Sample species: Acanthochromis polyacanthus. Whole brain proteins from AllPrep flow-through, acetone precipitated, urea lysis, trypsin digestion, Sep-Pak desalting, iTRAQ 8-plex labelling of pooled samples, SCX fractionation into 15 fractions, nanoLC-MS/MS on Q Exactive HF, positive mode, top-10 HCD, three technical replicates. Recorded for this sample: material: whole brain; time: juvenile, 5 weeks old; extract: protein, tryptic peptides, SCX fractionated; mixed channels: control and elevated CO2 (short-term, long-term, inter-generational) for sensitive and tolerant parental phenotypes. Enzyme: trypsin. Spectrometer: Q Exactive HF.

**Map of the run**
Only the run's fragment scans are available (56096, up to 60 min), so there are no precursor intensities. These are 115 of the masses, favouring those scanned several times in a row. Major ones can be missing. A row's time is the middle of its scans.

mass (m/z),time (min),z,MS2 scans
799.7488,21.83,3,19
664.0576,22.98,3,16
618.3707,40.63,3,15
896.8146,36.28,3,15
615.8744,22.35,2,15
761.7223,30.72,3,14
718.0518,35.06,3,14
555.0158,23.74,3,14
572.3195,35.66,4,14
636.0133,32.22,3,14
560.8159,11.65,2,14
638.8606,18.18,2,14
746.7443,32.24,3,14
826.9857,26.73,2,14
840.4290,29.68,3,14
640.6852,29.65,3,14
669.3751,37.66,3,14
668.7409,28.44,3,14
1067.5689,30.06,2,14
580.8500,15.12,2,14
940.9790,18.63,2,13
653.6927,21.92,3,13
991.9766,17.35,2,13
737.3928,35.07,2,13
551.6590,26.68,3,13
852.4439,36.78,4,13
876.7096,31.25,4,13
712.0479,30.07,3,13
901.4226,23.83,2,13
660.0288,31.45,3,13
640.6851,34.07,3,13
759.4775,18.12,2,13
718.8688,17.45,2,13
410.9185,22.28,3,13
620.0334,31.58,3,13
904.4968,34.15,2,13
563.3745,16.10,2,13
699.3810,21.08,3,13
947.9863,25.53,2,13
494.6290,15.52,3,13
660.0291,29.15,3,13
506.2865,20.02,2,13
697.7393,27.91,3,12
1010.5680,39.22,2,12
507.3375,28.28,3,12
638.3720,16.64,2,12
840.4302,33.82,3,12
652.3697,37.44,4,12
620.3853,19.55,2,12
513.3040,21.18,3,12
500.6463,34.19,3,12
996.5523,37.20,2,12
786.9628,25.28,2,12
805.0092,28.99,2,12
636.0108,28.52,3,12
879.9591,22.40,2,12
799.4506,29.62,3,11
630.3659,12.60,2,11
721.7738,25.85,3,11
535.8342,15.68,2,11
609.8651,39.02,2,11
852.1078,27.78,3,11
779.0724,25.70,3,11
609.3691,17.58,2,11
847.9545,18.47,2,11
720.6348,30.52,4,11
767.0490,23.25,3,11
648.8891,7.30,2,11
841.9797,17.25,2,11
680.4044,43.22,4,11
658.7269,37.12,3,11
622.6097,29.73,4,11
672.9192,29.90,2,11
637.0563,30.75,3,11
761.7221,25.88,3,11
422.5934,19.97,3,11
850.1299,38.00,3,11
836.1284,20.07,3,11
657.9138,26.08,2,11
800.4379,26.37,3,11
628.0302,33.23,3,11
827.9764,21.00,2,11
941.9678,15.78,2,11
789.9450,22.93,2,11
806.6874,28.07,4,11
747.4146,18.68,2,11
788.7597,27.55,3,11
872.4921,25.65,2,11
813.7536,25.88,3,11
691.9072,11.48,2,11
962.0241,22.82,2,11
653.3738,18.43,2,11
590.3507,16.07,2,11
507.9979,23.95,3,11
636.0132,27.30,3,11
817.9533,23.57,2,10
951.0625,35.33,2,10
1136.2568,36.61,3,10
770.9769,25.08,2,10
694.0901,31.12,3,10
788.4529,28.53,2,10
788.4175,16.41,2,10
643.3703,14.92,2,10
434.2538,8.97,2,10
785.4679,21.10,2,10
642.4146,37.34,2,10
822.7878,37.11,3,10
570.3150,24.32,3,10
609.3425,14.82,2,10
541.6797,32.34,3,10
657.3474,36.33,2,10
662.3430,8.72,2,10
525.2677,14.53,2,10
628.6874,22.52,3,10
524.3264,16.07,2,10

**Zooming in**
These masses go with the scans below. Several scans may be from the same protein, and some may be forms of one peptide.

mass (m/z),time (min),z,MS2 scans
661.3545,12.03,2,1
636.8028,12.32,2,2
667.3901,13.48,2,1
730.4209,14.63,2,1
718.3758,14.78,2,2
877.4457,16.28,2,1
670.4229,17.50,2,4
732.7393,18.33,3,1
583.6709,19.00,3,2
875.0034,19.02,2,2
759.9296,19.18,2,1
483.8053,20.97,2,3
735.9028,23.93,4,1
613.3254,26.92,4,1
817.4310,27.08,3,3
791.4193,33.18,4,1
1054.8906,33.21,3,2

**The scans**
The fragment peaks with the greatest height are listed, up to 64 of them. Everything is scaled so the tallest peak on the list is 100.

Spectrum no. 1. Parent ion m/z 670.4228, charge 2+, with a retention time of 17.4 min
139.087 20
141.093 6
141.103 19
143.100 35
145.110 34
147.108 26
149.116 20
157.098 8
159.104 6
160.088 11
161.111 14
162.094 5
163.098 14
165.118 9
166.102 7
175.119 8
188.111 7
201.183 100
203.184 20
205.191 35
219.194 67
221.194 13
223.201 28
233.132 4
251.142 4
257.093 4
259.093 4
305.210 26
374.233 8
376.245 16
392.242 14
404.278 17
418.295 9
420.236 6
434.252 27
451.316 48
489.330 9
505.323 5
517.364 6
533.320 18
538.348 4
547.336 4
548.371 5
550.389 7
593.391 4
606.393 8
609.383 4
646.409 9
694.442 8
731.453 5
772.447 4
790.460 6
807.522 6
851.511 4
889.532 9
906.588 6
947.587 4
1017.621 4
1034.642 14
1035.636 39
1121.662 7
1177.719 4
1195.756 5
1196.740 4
Candidate: [iTRAQ8plex]-AIIEASK[iTRAQ8plex]
Probability correct: 70%
Other candidates: [iTRAQ8plex]-EVIGSVK[iTRAQ8plex] [5%]
Ions assigned (best match): 305.210 intact tag, 376.245 b1, 451.316 y1, 489.330 b2, 538.348 y2, 609.383 y3, 731.453 b4, 851.511 y5, 889.532 b6

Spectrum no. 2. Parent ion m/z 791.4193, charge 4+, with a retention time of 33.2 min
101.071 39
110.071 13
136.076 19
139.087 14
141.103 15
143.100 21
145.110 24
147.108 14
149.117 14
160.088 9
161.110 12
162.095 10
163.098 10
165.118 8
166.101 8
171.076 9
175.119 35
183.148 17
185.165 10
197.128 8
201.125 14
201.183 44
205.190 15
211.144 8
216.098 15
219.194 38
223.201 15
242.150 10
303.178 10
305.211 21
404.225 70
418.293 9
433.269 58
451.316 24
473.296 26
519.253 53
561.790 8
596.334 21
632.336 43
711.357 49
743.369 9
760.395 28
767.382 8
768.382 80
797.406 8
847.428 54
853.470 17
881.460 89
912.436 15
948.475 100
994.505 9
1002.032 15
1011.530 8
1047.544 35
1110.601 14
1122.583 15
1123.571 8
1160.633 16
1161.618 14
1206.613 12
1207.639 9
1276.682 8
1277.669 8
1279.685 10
Candidate: [iTRAQ8plex]-QYN[Deamidated]GIPLDGRPMNIQLVTSQIDTQR
Probability correct: 99%
Other candidates: none
Ions assigned: 101.071 imm Q, 136.076 imm Y, 175.119 y1, 183.148 int(IP-28), 201.125 int(VT), 211.144 int(IP), 216.098 int(SQ), 242.150 int(IQ), 303.178 y2, 305.211 intact tag, 404.225 y3, 433.269 b1, 519.253 y4, 596.334 b2, 632.336 y5, 711.357 b3, 743.369 y6-17, 760.395 y6, 768.382 b4, 847.428 y7, 853.470 a5, 881.460 b5, 948.475 y8, 1047.544 y9, 1160.633 y10

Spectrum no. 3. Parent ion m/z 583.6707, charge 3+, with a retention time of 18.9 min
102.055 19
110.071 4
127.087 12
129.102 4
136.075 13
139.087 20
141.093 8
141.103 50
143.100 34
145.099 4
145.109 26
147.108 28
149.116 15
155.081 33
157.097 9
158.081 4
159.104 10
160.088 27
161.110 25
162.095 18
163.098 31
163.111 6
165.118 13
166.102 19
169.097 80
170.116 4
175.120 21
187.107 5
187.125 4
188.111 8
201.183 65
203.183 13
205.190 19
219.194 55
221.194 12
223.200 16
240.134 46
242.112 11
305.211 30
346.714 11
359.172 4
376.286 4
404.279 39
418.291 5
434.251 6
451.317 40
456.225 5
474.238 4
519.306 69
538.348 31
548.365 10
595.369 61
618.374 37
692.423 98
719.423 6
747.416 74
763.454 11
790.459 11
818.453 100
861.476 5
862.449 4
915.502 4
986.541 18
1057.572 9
Candidate: [iTRAQ8plex]-VDVEAPAAPGSK[iTRAQ8plex]
Probability correct: 99%
Other candidates: none
Ions assigned: 102.055 imm E, 127.087 int(PG-28), 141.103 int(AP-28), 155.081 int(PG), 169.097 int(AP), 240.134 int(APA), 242.112 int(PGS), 305.211 intact tag, 346.714 y4^2+, 376.286 a1, 404.279 b1, 451.317 y1, 519.306 b2, 538.348 y2, 595.369 y3, 618.374 b3, 692.423 y4, 719.423 a4, 747.416 b4, 763.454 y5, 790.459 a5, 818.453 b5, 915.502 b6, 986.541 b7, 1057.572 b8

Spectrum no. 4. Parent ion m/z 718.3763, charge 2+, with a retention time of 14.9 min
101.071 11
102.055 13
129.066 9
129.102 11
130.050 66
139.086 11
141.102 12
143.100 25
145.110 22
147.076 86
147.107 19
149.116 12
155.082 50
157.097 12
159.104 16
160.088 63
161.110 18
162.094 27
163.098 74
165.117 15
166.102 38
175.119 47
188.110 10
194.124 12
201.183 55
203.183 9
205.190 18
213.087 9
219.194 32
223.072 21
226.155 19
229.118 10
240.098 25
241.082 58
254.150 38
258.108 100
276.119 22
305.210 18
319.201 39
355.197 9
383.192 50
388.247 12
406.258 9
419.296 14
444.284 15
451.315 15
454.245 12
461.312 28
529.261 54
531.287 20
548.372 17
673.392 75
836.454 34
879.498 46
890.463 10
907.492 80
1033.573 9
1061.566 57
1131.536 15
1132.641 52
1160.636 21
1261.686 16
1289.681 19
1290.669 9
Candidate: [iTRAQ8plex]-RPDYAPGVEQ
Probability correct: 99%
Other candidates: none
Ions assigned: 101.071 imm Q, 102.055 imm E, 129.066 y1-18, 130.050 y1-17, 147.076 y1, 254.150 int(PGV), 258.108 y2-18, 276.119 y2, 305.210 intact tag, 383.192 int(PGVE), 454.245 b5^2+, 461.312 b1, 529.261 y5, 531.287 b7^2+, 673.392 b3, 836.454 b4, 879.498 a5, 890.463 b5-17, 907.492 b5, 1033.573 a7, 1061.566 b7, 1132.641 a8, 1160.636 b8, 1261.686 a9, 1289.681 b9

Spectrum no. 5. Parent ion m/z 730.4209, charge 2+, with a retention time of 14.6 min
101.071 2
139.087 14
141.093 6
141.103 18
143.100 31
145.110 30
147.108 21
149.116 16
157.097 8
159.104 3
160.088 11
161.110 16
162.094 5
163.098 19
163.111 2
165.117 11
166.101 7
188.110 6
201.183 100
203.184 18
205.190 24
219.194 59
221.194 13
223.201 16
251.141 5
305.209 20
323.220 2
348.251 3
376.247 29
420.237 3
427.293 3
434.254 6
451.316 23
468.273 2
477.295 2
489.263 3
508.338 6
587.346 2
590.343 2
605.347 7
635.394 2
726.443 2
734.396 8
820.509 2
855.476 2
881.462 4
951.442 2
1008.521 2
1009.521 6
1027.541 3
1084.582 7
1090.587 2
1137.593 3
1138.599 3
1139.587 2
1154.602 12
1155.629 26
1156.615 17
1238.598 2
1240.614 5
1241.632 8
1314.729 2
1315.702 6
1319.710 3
Candidate: [iTRAQ8plex]-ATQEFQK[iTRAQ8plex]
Probability correct: 90%
Other candidates: none
Ions assigned: 101.071 imm Q, 305.209 intact tag, 348.251 a1, 376.247 b1, 451.316 y1, 477.295 b2, 587.346 b3-18, 605.347 b3, 726.443 y3, 734.396 b4, 855.476 y4, 881.462 b5, 1009.521 b6, 1084.582 y6

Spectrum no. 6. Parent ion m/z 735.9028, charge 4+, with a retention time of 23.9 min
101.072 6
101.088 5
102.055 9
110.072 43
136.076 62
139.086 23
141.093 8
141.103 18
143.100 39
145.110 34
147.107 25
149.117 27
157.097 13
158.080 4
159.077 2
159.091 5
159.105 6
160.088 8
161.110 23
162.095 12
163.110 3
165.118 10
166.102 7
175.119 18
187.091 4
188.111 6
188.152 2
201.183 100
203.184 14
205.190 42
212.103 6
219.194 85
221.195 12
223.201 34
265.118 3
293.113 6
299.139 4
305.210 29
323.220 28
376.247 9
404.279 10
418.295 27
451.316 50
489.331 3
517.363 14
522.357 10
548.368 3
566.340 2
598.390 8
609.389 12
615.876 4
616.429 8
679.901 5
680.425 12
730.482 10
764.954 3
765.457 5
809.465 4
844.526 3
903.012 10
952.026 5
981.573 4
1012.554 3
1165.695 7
Candidate: [iTRAQ8plex]-GK[iTRAQ8plex]HLADQLGFEYYEASAK[iTRAQ8plex] isolated at M+1
Probability correct: 98%
Other candidates: none
Ions assigned: 101.072 imm Q, 102.055 imm E, 110.072 imm H, 136.076 imm Y, 451.316 y1, 522.357 y2, 609.389 y3, 615.876 b6^2+, 679.901 b7^2+, 680.425 y4, 764.954 b9^2+, 765.457 b9^2+ M+1, 809.465 y5, 903.012 b11^2+

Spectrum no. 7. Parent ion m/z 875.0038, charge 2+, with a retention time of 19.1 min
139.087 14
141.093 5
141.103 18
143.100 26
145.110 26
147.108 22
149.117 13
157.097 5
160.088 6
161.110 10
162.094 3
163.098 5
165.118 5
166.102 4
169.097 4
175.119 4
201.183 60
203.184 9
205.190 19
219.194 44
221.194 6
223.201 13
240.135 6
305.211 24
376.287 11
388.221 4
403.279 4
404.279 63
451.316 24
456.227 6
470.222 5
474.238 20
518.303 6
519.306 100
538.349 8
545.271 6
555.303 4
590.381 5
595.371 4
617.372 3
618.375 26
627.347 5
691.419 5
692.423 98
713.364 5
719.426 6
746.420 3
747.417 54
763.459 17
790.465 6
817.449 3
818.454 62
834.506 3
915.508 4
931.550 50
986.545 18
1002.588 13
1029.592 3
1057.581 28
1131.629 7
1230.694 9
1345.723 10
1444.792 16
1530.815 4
Same neutral mass as scan 3, at another charge and at about the same time. Recurring here: that scan's b6, b7, b8, y1, y2, y3, y4 and y5.
Candidate: [iTRAQ8plex]-VDVEAPAAPGSK[iTRAQ8plex]
Probability correct: 99%
Other candidates: none
Ions assigned: 141.103 int(AP-28), 169.097 int(AP), 240.135 int(APA), 305.211 intact tag, 376.287 a1, 404.279 b1, 451.316 y1, 519.306 b2, 538.349 y2, 590.381 a3, 595.371 y3, 618.375 b3, 692.423 y4, 719.426 a4, 747.417 b4, 763.459 y5, 818.454 b5, 915.508 b6, 931.550 y7, 986.545 b7, 1002.588 y8, 1029.592 a8, 1057.581 b8, 1131.629 y9, 1230.694 y10, 1345.723 y11

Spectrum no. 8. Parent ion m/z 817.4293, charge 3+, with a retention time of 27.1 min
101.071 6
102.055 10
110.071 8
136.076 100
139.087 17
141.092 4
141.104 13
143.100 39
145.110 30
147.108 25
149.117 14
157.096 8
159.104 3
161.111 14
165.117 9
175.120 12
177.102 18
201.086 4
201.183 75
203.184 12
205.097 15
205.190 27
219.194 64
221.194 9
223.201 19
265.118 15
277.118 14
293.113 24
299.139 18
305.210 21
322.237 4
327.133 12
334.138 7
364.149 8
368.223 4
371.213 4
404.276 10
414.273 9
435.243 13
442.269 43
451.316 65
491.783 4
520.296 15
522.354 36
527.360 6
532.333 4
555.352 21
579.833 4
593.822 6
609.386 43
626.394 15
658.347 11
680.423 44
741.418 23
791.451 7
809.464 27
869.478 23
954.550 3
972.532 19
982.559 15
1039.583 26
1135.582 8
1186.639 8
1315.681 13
Candidate: [iTRAQ8plex]-HLADQLGFEYYEASAK[iTRAQ8plex]
Probability correct: 99%
Other candidates: none
Ions assigned: 101.071 imm Q, 102.055 imm E, 110.071 imm H, 136.076 imm Y, 177.102 int(GF-28), 201.086 int(EA), 205.097 int(GF), 265.118 int(EY-28), 277.118 int(FE), 293.113 int(EY), 299.139 int(YY-28), 305.210 intact tag, 327.133 int(YY), 334.138 int(GFE), 364.149 int(YEA), 371.213 b4^2+, 414.273 a1, 435.243 b5^2+, 442.269 b1, 451.316 y1, 491.783 b6^2+, 520.296 b7^2+, 522.354 y2, 527.360 a2, 555.352 b2, 593.822 b8^2+, 609.386 y3, 626.394 b3, 658.347 b9^2+, 680.423 y4, 741.418 b4, 791.451 y5-18, 809.464 y5, 869.478 b5, 972.532 y6, 982.559 b6, 1039.583 b7, 1135.582 y7, 1186.639 b8, 1315.681 b9

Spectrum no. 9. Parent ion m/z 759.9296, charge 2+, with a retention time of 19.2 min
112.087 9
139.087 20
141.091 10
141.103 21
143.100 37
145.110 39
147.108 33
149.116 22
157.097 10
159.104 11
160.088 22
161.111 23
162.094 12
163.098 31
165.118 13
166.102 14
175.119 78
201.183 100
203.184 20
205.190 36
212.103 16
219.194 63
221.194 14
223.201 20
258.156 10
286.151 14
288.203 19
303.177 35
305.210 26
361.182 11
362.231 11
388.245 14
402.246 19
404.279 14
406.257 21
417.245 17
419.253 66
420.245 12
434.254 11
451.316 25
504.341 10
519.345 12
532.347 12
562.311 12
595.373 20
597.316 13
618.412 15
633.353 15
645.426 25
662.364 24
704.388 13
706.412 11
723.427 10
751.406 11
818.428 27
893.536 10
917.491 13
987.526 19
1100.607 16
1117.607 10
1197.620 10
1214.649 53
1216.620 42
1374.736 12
Candidate: [iTRAQ8plex]-NLTQNLEVQR
Probability correct: 99%
Other candidates: none
Ions assigned: 112.087 imm R-17, 175.119 y1, 286.151 y2-17, 303.177 y2, 305.210 intact tag, 402.246 y3, 419.253 b1, 504.341 a2, 532.347 b2, 751.406 p-17^2+, 987.526 y8, 1100.607 y9, 1117.607 b7
Likely interfering peptide: [iTRAQ8plex]-GAEAANVTGPGGVAVQGSK[iTRAQ8plex] (3+, m/z 760.09): 451.316 y1, 562.311 b3, 595.373 y3, 633.353 b4, 704.388 b5, 723.427 y4, 818.428 b6, 893.536 y6

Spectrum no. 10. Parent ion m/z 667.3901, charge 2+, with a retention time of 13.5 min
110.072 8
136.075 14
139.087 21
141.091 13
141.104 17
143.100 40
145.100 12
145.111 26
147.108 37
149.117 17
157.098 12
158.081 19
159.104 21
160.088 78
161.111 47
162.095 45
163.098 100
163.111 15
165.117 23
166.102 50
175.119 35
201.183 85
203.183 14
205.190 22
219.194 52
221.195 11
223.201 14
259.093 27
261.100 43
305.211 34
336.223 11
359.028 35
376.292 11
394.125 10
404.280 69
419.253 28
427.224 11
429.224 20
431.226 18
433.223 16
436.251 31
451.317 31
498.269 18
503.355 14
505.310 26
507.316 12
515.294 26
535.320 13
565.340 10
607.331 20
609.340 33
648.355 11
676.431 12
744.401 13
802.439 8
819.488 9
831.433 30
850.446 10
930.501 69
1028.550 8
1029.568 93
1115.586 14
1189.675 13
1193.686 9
Candidate: [iTRAQ8plex]-VVSTQPSGVR
Probability correct: 99%
Other candidates: none
Ions assigned: 175.119 y1, 305.211 intact tag, 404.280 b1, 498.269 y5-17, 503.355 b2, 515.294 y5, 744.401 y7, 819.488 b5, 831.433 y8, 930.501 y9

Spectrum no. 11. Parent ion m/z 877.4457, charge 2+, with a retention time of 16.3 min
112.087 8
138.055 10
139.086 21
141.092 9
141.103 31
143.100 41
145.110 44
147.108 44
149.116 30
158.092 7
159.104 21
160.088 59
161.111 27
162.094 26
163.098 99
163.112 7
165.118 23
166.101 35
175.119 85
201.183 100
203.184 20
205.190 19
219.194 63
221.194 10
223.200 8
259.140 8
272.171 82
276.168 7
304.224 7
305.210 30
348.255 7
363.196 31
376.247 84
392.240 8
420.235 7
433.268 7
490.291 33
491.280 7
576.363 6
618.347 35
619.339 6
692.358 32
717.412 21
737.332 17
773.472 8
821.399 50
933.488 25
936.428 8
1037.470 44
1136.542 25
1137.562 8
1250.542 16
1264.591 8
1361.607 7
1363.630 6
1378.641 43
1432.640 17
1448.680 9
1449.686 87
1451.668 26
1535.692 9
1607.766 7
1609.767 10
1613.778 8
Candidate: [iTRAQ8plex]-ANQVTDESLESTR
Probability correct: 99%
Other candidates: none
Ions assigned: 112.087 imm R-17, 158.092 y1-17, 175.119 y1, 259.140 y2-17, 276.168 y2, 305.210 intact tag, 348.255 a1, 363.196 y3, 376.247 b1, 490.291 b2, 618.347 b3, 692.358 y6, 717.412 b4, 821.399 y7, 933.488 b6, 936.428 y8, 1037.470 y9, 1136.542 y10, 1264.591 y11, 1361.607 y12-17, 1378.641 y12

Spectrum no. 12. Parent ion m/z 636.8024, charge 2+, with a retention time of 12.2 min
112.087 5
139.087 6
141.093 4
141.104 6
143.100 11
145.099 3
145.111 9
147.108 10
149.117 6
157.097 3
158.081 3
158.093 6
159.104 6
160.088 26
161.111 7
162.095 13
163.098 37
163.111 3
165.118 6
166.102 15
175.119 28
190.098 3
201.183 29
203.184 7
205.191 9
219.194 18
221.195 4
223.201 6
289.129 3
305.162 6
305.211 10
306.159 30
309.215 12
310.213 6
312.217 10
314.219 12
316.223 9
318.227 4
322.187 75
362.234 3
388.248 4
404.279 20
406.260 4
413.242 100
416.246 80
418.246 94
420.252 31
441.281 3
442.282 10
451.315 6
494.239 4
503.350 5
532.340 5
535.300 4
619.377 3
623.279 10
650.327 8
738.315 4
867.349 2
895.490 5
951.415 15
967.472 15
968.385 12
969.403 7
Candidate: [iTRAQ8plex]-TEDEGDFR
Probability correct: 99%
Other candidates: none
Ions assigned: 112.087 imm R-17, 158.093 y1-17, 175.119 y1, 305.162 y2-17, 305.211 intact tag, 322.187 y2, 406.260 b1, 494.239 y4, 535.300 b2, 623.279 y5, 650.327 b3, 738.315 y6, 867.349 y7, 951.415 b6

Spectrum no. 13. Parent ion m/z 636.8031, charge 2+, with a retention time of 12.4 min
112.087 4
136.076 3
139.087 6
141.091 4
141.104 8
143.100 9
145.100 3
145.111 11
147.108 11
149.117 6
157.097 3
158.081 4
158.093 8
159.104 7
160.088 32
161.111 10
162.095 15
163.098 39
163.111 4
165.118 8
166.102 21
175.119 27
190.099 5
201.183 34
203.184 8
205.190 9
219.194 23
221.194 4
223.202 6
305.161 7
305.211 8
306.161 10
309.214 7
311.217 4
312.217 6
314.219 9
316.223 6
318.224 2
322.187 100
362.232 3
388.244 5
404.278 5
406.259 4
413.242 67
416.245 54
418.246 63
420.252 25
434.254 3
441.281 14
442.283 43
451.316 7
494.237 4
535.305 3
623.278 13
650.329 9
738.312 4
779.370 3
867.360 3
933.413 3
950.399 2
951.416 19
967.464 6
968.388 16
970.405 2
Same precursor as scan 12 and at about the same time. Recurring here: scan 12's b3, b6, y1, y2, y4, y5, y6 and y7.
Candidate: [iTRAQ8plex]-TEDEGDFR
Probability correct: 99%
Other candidates: none
Ions assigned: 112.087 imm R-17, 158.093 y1-17, 175.119 y1, 305.161 y2-17, 305.211 intact tag, 322.187 y2, 406.259 b1, 494.237 y4, 535.305 b2, 623.278 y5, 650.329 b3, 738.312 y6, 779.370 b4, 867.360 y7, 933.413 b6-18, 951.416 b6

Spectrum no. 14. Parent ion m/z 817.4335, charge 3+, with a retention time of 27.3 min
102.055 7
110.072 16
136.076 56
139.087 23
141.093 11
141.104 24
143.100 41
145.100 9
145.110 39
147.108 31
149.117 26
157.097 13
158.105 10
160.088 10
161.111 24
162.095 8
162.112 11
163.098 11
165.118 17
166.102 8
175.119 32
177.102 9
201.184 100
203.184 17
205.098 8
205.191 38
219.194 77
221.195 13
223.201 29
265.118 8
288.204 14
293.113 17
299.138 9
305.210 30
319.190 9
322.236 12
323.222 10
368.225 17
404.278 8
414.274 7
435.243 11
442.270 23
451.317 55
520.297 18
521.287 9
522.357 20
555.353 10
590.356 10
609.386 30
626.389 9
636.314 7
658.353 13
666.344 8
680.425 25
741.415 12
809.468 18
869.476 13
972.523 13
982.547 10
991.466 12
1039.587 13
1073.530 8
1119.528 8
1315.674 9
The same precursor as scan 8 and at about the same time. The peaks in common include scan 8's b9, b9^2+, y1, y2, y3, y4, y5 and y6.
Candidate: [iTRAQ8plex]-HLADQLGFEYYEASAK[iTRAQ8plex]
Probability correct: 99%
Other candidates: none
Ions assigned: 102.055 imm E, 110.072 imm H, 136.076 imm Y, 305.210 intact tag, 414.274 a1, 435.243 b5^2+, 442.270 b1, 451.317 y1, 520.297 b7^2+, 522.357 y2, 555.353 b2, 609.386 y3, 626.389 b3, 658.353 b9^2+, 680.425 y4, 741.415 b4, 809.468 y5, 869.476 b5, 972.523 y6, 982.547 b6, 991.466 b15-18^2+, 1039.587 b7, 1315.674 b9

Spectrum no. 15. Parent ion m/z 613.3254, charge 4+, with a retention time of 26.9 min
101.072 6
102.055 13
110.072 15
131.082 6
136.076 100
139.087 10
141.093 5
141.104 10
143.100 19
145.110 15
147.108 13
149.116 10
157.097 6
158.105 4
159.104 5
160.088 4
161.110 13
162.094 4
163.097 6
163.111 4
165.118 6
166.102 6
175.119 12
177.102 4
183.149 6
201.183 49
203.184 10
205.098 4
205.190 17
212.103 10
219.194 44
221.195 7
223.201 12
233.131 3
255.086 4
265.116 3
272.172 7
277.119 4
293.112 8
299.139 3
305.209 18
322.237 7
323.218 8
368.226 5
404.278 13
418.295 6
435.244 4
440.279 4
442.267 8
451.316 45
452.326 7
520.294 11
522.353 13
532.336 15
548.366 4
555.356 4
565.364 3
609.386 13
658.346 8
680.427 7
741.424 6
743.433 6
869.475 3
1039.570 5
The same neutral mass as scan 14, in a different charge state and at about the same time. Recurring here: scan 14's b5^2+, b7, b7^2+, b9^2+, y1, y2, y3 and y4.
Candidate: [iTRAQ8plex]-HLADQLGFEYYEASAK[iTRAQ8plex]
Probability correct: 99%
Other candidates: none
Ions assigned: 101.072 imm Q, 102.055 imm E, 110.072 imm H, 136.076 imm Y, 305.209 intact tag, 435.244 b5^2+, 442.267 b1, 451.316 y1, 520.294 b7^2+, 522.353 y2, 555.356 b2, 609.386 y3, 658.346 b9^2+, 680.427 y4, 741.424 b4, 869.475 b5, 1039.570 b7

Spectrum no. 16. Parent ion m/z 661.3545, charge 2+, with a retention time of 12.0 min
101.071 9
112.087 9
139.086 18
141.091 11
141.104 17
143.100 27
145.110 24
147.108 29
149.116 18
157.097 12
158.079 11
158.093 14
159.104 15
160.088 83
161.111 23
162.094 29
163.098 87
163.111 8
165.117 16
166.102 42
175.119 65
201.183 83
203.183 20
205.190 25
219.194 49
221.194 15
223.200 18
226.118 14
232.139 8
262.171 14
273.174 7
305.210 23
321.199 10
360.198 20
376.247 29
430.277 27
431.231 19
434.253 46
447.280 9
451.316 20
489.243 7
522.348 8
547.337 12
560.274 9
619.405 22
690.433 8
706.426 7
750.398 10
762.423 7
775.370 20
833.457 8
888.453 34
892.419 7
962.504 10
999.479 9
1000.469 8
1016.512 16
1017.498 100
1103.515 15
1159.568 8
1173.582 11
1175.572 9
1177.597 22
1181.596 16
Candidate: [iTRAQ8plex]-ELSQAEQGR
Probability correct: 99%
Other candidates: none
Ions assigned: 101.071 imm Q, 112.087 imm R-17, 158.093 y1-17, 175.119 y1, 232.139 y2, 305.210 intact tag, 360.198 y3, 434.253 b1, 489.243 y4, 547.337 b2, 560.274 y5, 762.423 b4, 775.370 y7, 833.457 b5, 888.453 y8, 962.504 b6

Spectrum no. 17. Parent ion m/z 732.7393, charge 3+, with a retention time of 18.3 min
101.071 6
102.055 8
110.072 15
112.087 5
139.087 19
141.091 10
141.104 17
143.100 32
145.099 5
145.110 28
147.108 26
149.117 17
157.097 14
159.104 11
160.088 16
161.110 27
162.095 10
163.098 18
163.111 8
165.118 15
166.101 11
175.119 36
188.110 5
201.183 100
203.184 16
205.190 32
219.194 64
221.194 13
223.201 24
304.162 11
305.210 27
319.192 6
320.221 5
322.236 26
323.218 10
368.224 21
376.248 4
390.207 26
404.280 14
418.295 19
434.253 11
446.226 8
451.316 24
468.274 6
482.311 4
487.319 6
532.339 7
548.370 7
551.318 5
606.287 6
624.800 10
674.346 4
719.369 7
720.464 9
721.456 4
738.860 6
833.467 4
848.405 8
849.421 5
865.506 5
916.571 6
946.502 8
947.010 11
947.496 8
Candidate: [iTRAQ8plex]-LNATEEGQALK[iTRAQ8plex]EER
Probability correct: 90%
Other candidates: none
Ions assigned: 101.071 imm Q, 102.055 imm E, 112.087 imm R-17, 175.119 y1, 304.162 y2, 305.210 intact tag, 418.295 b1, 532.339 b2, 833.467 b5, 865.506 y4

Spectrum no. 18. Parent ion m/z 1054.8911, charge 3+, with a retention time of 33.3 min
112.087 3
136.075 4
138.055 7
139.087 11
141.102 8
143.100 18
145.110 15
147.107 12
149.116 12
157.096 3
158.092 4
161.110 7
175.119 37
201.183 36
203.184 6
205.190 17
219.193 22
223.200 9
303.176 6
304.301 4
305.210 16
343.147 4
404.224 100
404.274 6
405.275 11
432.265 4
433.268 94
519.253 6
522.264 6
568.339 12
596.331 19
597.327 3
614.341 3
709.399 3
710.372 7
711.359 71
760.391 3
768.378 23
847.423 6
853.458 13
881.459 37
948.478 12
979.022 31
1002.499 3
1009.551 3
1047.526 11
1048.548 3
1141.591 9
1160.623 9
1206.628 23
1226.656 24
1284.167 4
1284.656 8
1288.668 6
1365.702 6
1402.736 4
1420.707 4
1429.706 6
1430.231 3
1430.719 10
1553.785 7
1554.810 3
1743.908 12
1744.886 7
Same neutral mass as scan 2, in a different charge state and at about the same time. The peaks in common include that scan's y2, y3, y4, y6, y7, y8, y9 and y10.
Candidate: [iTRAQ8plex]-QYN[Deamidated]GIPLDGRPMNIQLVTSQIDTQR
Probability correct: 99%
Other candidates: none
Ions assigned: 112.087 imm R-17, 136.075 imm Y, 158.092 y1-17, 175.119 y1, 303.176 y2, 305.210 intact tag, 404.224 y3, 405.275 a1, 433.268 b1, 519.253 y4, 568.339 a2, 596.331 b2, 710.372 b10^2+, 711.359 b3, 760.391 y6, 768.378 b4, 847.423 y7, 881.459 b5, 948.478 y8, 979.022 y17^2+, 1047.526 y9, 1141.591 y20^2+, 1160.623 y10, 1206.628 b8, 1226.656 y22^2+, 1284.167 y23^2+, 1288.668 y11, 1365.702 y24^2+, 1402.736 b10-17, 1430.719 b23^2+, 1743.908 y15, 1744.886 b13-17

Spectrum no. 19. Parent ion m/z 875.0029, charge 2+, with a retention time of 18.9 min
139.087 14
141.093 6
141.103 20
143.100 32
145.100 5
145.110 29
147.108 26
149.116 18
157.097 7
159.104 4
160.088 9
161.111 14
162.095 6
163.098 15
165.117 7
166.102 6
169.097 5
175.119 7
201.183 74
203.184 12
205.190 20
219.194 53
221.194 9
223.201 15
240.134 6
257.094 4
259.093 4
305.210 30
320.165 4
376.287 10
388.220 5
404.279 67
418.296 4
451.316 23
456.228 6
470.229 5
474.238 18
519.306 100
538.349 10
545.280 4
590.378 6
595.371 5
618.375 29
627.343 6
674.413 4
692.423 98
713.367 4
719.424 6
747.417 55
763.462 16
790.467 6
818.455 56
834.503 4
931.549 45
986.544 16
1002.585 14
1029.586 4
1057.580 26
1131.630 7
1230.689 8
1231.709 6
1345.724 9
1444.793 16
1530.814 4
The same neutral mass as scan 3, at another charge and at about the same time. Shared peaks include scan 3's b5, b7, b8, y1, y2, y3, y4 and y5.
Candidate: [iTRAQ8plex]-VDVEAPAAPGSK[iTRAQ8plex]
Probability correct: 99%
Other candidates: none
Ions assigned: 141.103 int(AP-28), 169.097 int(AP), 240.134 int(APA), 305.210 intact tag, 376.287 a1, 404.279 b1, 451.316 y1, 519.306 b2, 538.349 y2, 590.378 a3, 595.371 y3, 618.375 b3, 674.413 y4-18, 692.423 y4, 719.424 a4, 747.417 b4, 763.462 y5, 818.455 b5, 834.503 y6, 931.549 y7, 986.544 b7, 1002.585 y8, 1029.586 a8, 1057.580 b8, 1131.630 y9, 1230.689 y10, 1345.724 y11

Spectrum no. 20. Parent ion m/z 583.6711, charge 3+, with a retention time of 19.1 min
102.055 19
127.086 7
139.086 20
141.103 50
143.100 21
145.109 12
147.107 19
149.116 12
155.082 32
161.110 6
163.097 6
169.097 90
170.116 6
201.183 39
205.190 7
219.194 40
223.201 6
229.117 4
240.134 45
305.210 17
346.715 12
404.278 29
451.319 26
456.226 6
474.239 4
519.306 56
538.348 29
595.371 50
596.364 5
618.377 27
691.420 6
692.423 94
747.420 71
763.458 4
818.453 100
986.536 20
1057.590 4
The same neutral mass as scan 19, at another charge and at about the same time. The peaks in common include that scan's b5, b7, b8, y1, y2, y3, y4 and y5.
Candidate: [iTRAQ8plex]-VDVEAPAAPGSK[iTRAQ8plex]
Probability correct: 99%
Other candidates: none
Ions assigned: 102.055 imm E, 127.086 int(PG-28), 141.103 int(AP-28), 155.082 int(PG), 169.097 int(AP), 229.117 int(VE), 240.134 int(APA), 305.210 intact tag, 346.715 y4^2+, 404.278 b1, 451.319 y1, 519.306 b2, 538.348 y2, 595.371 y3, 618.377 b3, 692.423 y4, 747.420 b4, 763.458 y5, 818.453 b5, 986.536 b7, 1057.590 b8

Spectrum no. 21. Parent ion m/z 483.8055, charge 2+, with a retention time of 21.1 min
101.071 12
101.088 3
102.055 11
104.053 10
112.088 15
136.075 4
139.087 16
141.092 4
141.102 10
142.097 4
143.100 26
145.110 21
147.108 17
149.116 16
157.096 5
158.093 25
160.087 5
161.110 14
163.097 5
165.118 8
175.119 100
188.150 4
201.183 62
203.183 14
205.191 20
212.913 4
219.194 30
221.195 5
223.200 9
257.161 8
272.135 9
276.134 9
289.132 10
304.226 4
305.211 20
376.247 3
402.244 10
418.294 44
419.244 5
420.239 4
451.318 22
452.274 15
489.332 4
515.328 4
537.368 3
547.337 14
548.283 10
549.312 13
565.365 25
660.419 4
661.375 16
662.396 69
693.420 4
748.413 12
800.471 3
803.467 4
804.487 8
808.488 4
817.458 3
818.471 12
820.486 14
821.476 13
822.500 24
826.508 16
Candidate: no peptide assigned

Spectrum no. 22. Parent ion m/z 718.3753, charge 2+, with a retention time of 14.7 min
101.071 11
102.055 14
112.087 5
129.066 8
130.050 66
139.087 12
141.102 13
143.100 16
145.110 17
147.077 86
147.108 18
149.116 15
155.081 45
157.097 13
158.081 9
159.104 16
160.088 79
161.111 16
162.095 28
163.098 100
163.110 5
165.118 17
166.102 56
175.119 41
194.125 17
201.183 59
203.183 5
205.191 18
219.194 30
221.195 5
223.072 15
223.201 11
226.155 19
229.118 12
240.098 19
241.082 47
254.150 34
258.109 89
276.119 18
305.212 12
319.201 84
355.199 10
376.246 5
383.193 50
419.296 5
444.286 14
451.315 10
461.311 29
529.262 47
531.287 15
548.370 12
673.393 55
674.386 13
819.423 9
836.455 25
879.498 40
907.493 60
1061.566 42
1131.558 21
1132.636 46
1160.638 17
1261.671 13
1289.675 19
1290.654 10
Same precursor as scan 4 and at about the same time. Recurring here: scan 4's b5, b7, b7^2+, b8, b9, y1, y2 and y5.
Candidate: [iTRAQ8plex]-RPDYAPGVEQ
Probability correct: 99%
Other candidates: none
Ions assigned: 101.071 imm Q, 102.055 imm E, 112.087 imm R-17, 129.066 y1-18, 130.050 y1-17, 147.077 y1, 254.150 int(PGV), 258.109 y2-18, 276.119 y2, 305.212 intact tag, 383.193 int(PGVE), 461.311 b1, 529.262 y5, 531.287 b7^2+, 673.393 b3, 819.423 b4-17, 836.455 b4, 879.498 a5, 907.493 b5, 1061.566 b7, 1132.636 a8, 1160.638 b8, 1289.675 b9

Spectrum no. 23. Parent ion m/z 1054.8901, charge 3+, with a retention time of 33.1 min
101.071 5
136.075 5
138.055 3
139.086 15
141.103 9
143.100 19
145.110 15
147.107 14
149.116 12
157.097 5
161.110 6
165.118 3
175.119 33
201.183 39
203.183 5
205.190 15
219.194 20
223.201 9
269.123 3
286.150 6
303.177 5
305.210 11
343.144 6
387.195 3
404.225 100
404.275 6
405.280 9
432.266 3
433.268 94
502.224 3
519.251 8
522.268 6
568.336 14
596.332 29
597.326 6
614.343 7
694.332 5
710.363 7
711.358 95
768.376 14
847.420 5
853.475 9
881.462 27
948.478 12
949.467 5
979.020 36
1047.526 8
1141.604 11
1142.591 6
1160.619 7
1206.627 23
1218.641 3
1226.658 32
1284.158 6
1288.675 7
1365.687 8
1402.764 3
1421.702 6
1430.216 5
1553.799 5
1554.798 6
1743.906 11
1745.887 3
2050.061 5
The same neutral mass as scan 2, in a different charge state and at about the same time. Recurring here: that scan's y1, y2, y3, y4, y7, y8, y9 and y10.
Candidate: [iTRAQ8plex]-QYN[Deamidated]GIPLDGRPMNIQLVTSQIDTQR
Probability correct: 99%
Other candidates: none
Ions assigned: 101.071 imm Q, 136.075 imm Y, 175.119 y1, 286.150 y2-17, 303.177 y2, 305.210 intact tag, 343.144 int(PMN), 387.195 y3-17, 404.225 y3, 405.280 a1, 433.268 b1, 502.224 y4-17, 519.251 y4, 568.336 a2, 596.332 b2, 694.332 b3-17, 711.358 b3, 768.376 b4, 847.420 y7, 881.462 b5, 948.478 y8, 979.020 y17^2+, 1047.526 y9, 1141.604 y20^2+, 1160.619 y10, 1206.627 b8, 1226.658 y22^2+, 1284.158 y23^2+, 1288.675 y11, 1365.687 y24^2+, 1743.906 y15

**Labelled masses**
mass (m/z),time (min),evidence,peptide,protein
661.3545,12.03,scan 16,[iTRAQ8plex]-ELSQAEQGR,Myosin phosphatase Rho interacting protein (A0A3Q1FG08)
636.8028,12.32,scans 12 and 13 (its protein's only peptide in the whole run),[iTRAQ8plex]-TEDEGDFR,Junctional adhesion molecule 3b (A0A3Q1G2N9) (rests on one peptide)
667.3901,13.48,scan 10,[iTRAQ8plex]-VVSTQPSGVR,Synaptosomal-associated protein (A0A3Q1EUF0)
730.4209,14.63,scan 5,[iTRAQ8plex]-ATQEFQK[iTRAQ8plex],Myosin phosphatase Rho interacting protein (A0A3Q1FG08)
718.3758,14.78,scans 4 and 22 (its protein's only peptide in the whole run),[iTRAQ8plex]-RPDYAPGVEQ,Regulator of calcineurin 1 (A0A3Q1FSC3) (rests on one peptide)
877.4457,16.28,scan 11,[iTRAQ8plex]-ANQVTDESLESTR,Synaptosomal-associated protein (A0A3Q1EUF0)
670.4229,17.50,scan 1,[iTRAQ8plex]-AIIEASK[iTRAQ8plex] (uncertain),"Myosin phosphatase Rho interacting protein (A0A3Q1FG08), if the peptide is right"
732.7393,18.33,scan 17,[iTRAQ8plex]-LNATEEGQALK[iTRAQ8plex]EER,Myosin phosphatase Rho interacting protein (A0A3Q1FG08)
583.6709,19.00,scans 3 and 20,[iTRAQ8plex]-VDVEAPAAPGSK[iTRAQ8plex],Ras-related protein Rab-3 (A0A3Q1G0L2)
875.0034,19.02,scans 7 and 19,[iTRAQ8plex]-VDVEAPAAPGSK[iTRAQ8plex],Ras-related protein Rab-3 (A0A3Q1G0L2)
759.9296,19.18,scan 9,[iTRAQ8plex]-NLTQNLEVQR,Myosin phosphatase Rho interacting protein (A0A3Q1FG08)
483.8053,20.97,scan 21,not assigned,-
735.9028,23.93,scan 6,[iTRAQ8plex]-GK[iTRAQ8plex]HLADQLGFEYYEASAK[iTRAQ8plex] isolated at M+1,Ras-related protein Rab-3 (A0A3Q1G0L2)
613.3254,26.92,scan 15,[iTRAQ8plex]-HLADQLGFEYYEASAK[iTRAQ8plex],Ras-related protein Rab-3 (A0A3Q1G0L2)
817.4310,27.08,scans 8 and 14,[iTRAQ8plex]-HLADQLGFEYYEASAK[iTRAQ8plex],Ras-related protein Rab-3 (A0A3Q1G0L2)
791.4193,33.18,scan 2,[iTRAQ8plex]-QYN[Deamidated]GIPLDGRPMNIQLVTSQIDTQR,Aly/REF export factor (A0A3Q1FC82)
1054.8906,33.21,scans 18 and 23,[iTRAQ8plex]-QYN[Deamidated]GIPLDGRPMNIQLVTSQIDTQR,Aly/REF export factor (A0A3Q1FC82)

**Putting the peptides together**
- Scans 3, 6, 7, 8, 14, 15, 19 and 20: 3 peptides of Ras-related protein Rab-3 (A0A3Q1G0L2). These scans cover residues 149-166 and 190-201 of its 217 residues.
- Scans 5, 9, 16 and 17: 4 peptides of Myosin phosphatase Rho interacting protein (A0A3Q1FG08). These scans cover residues 989-1002, 1138-1144, 1383-1392 and 1894-1902 of its 2371 residues. Scan 1 may belong here too.
- Scans 10 and 11: 2 peptides of Synaptosomal-associated protein (A0A3Q1EUF0). These scans cover residues 35-47 and 141-150 of its 237 residues.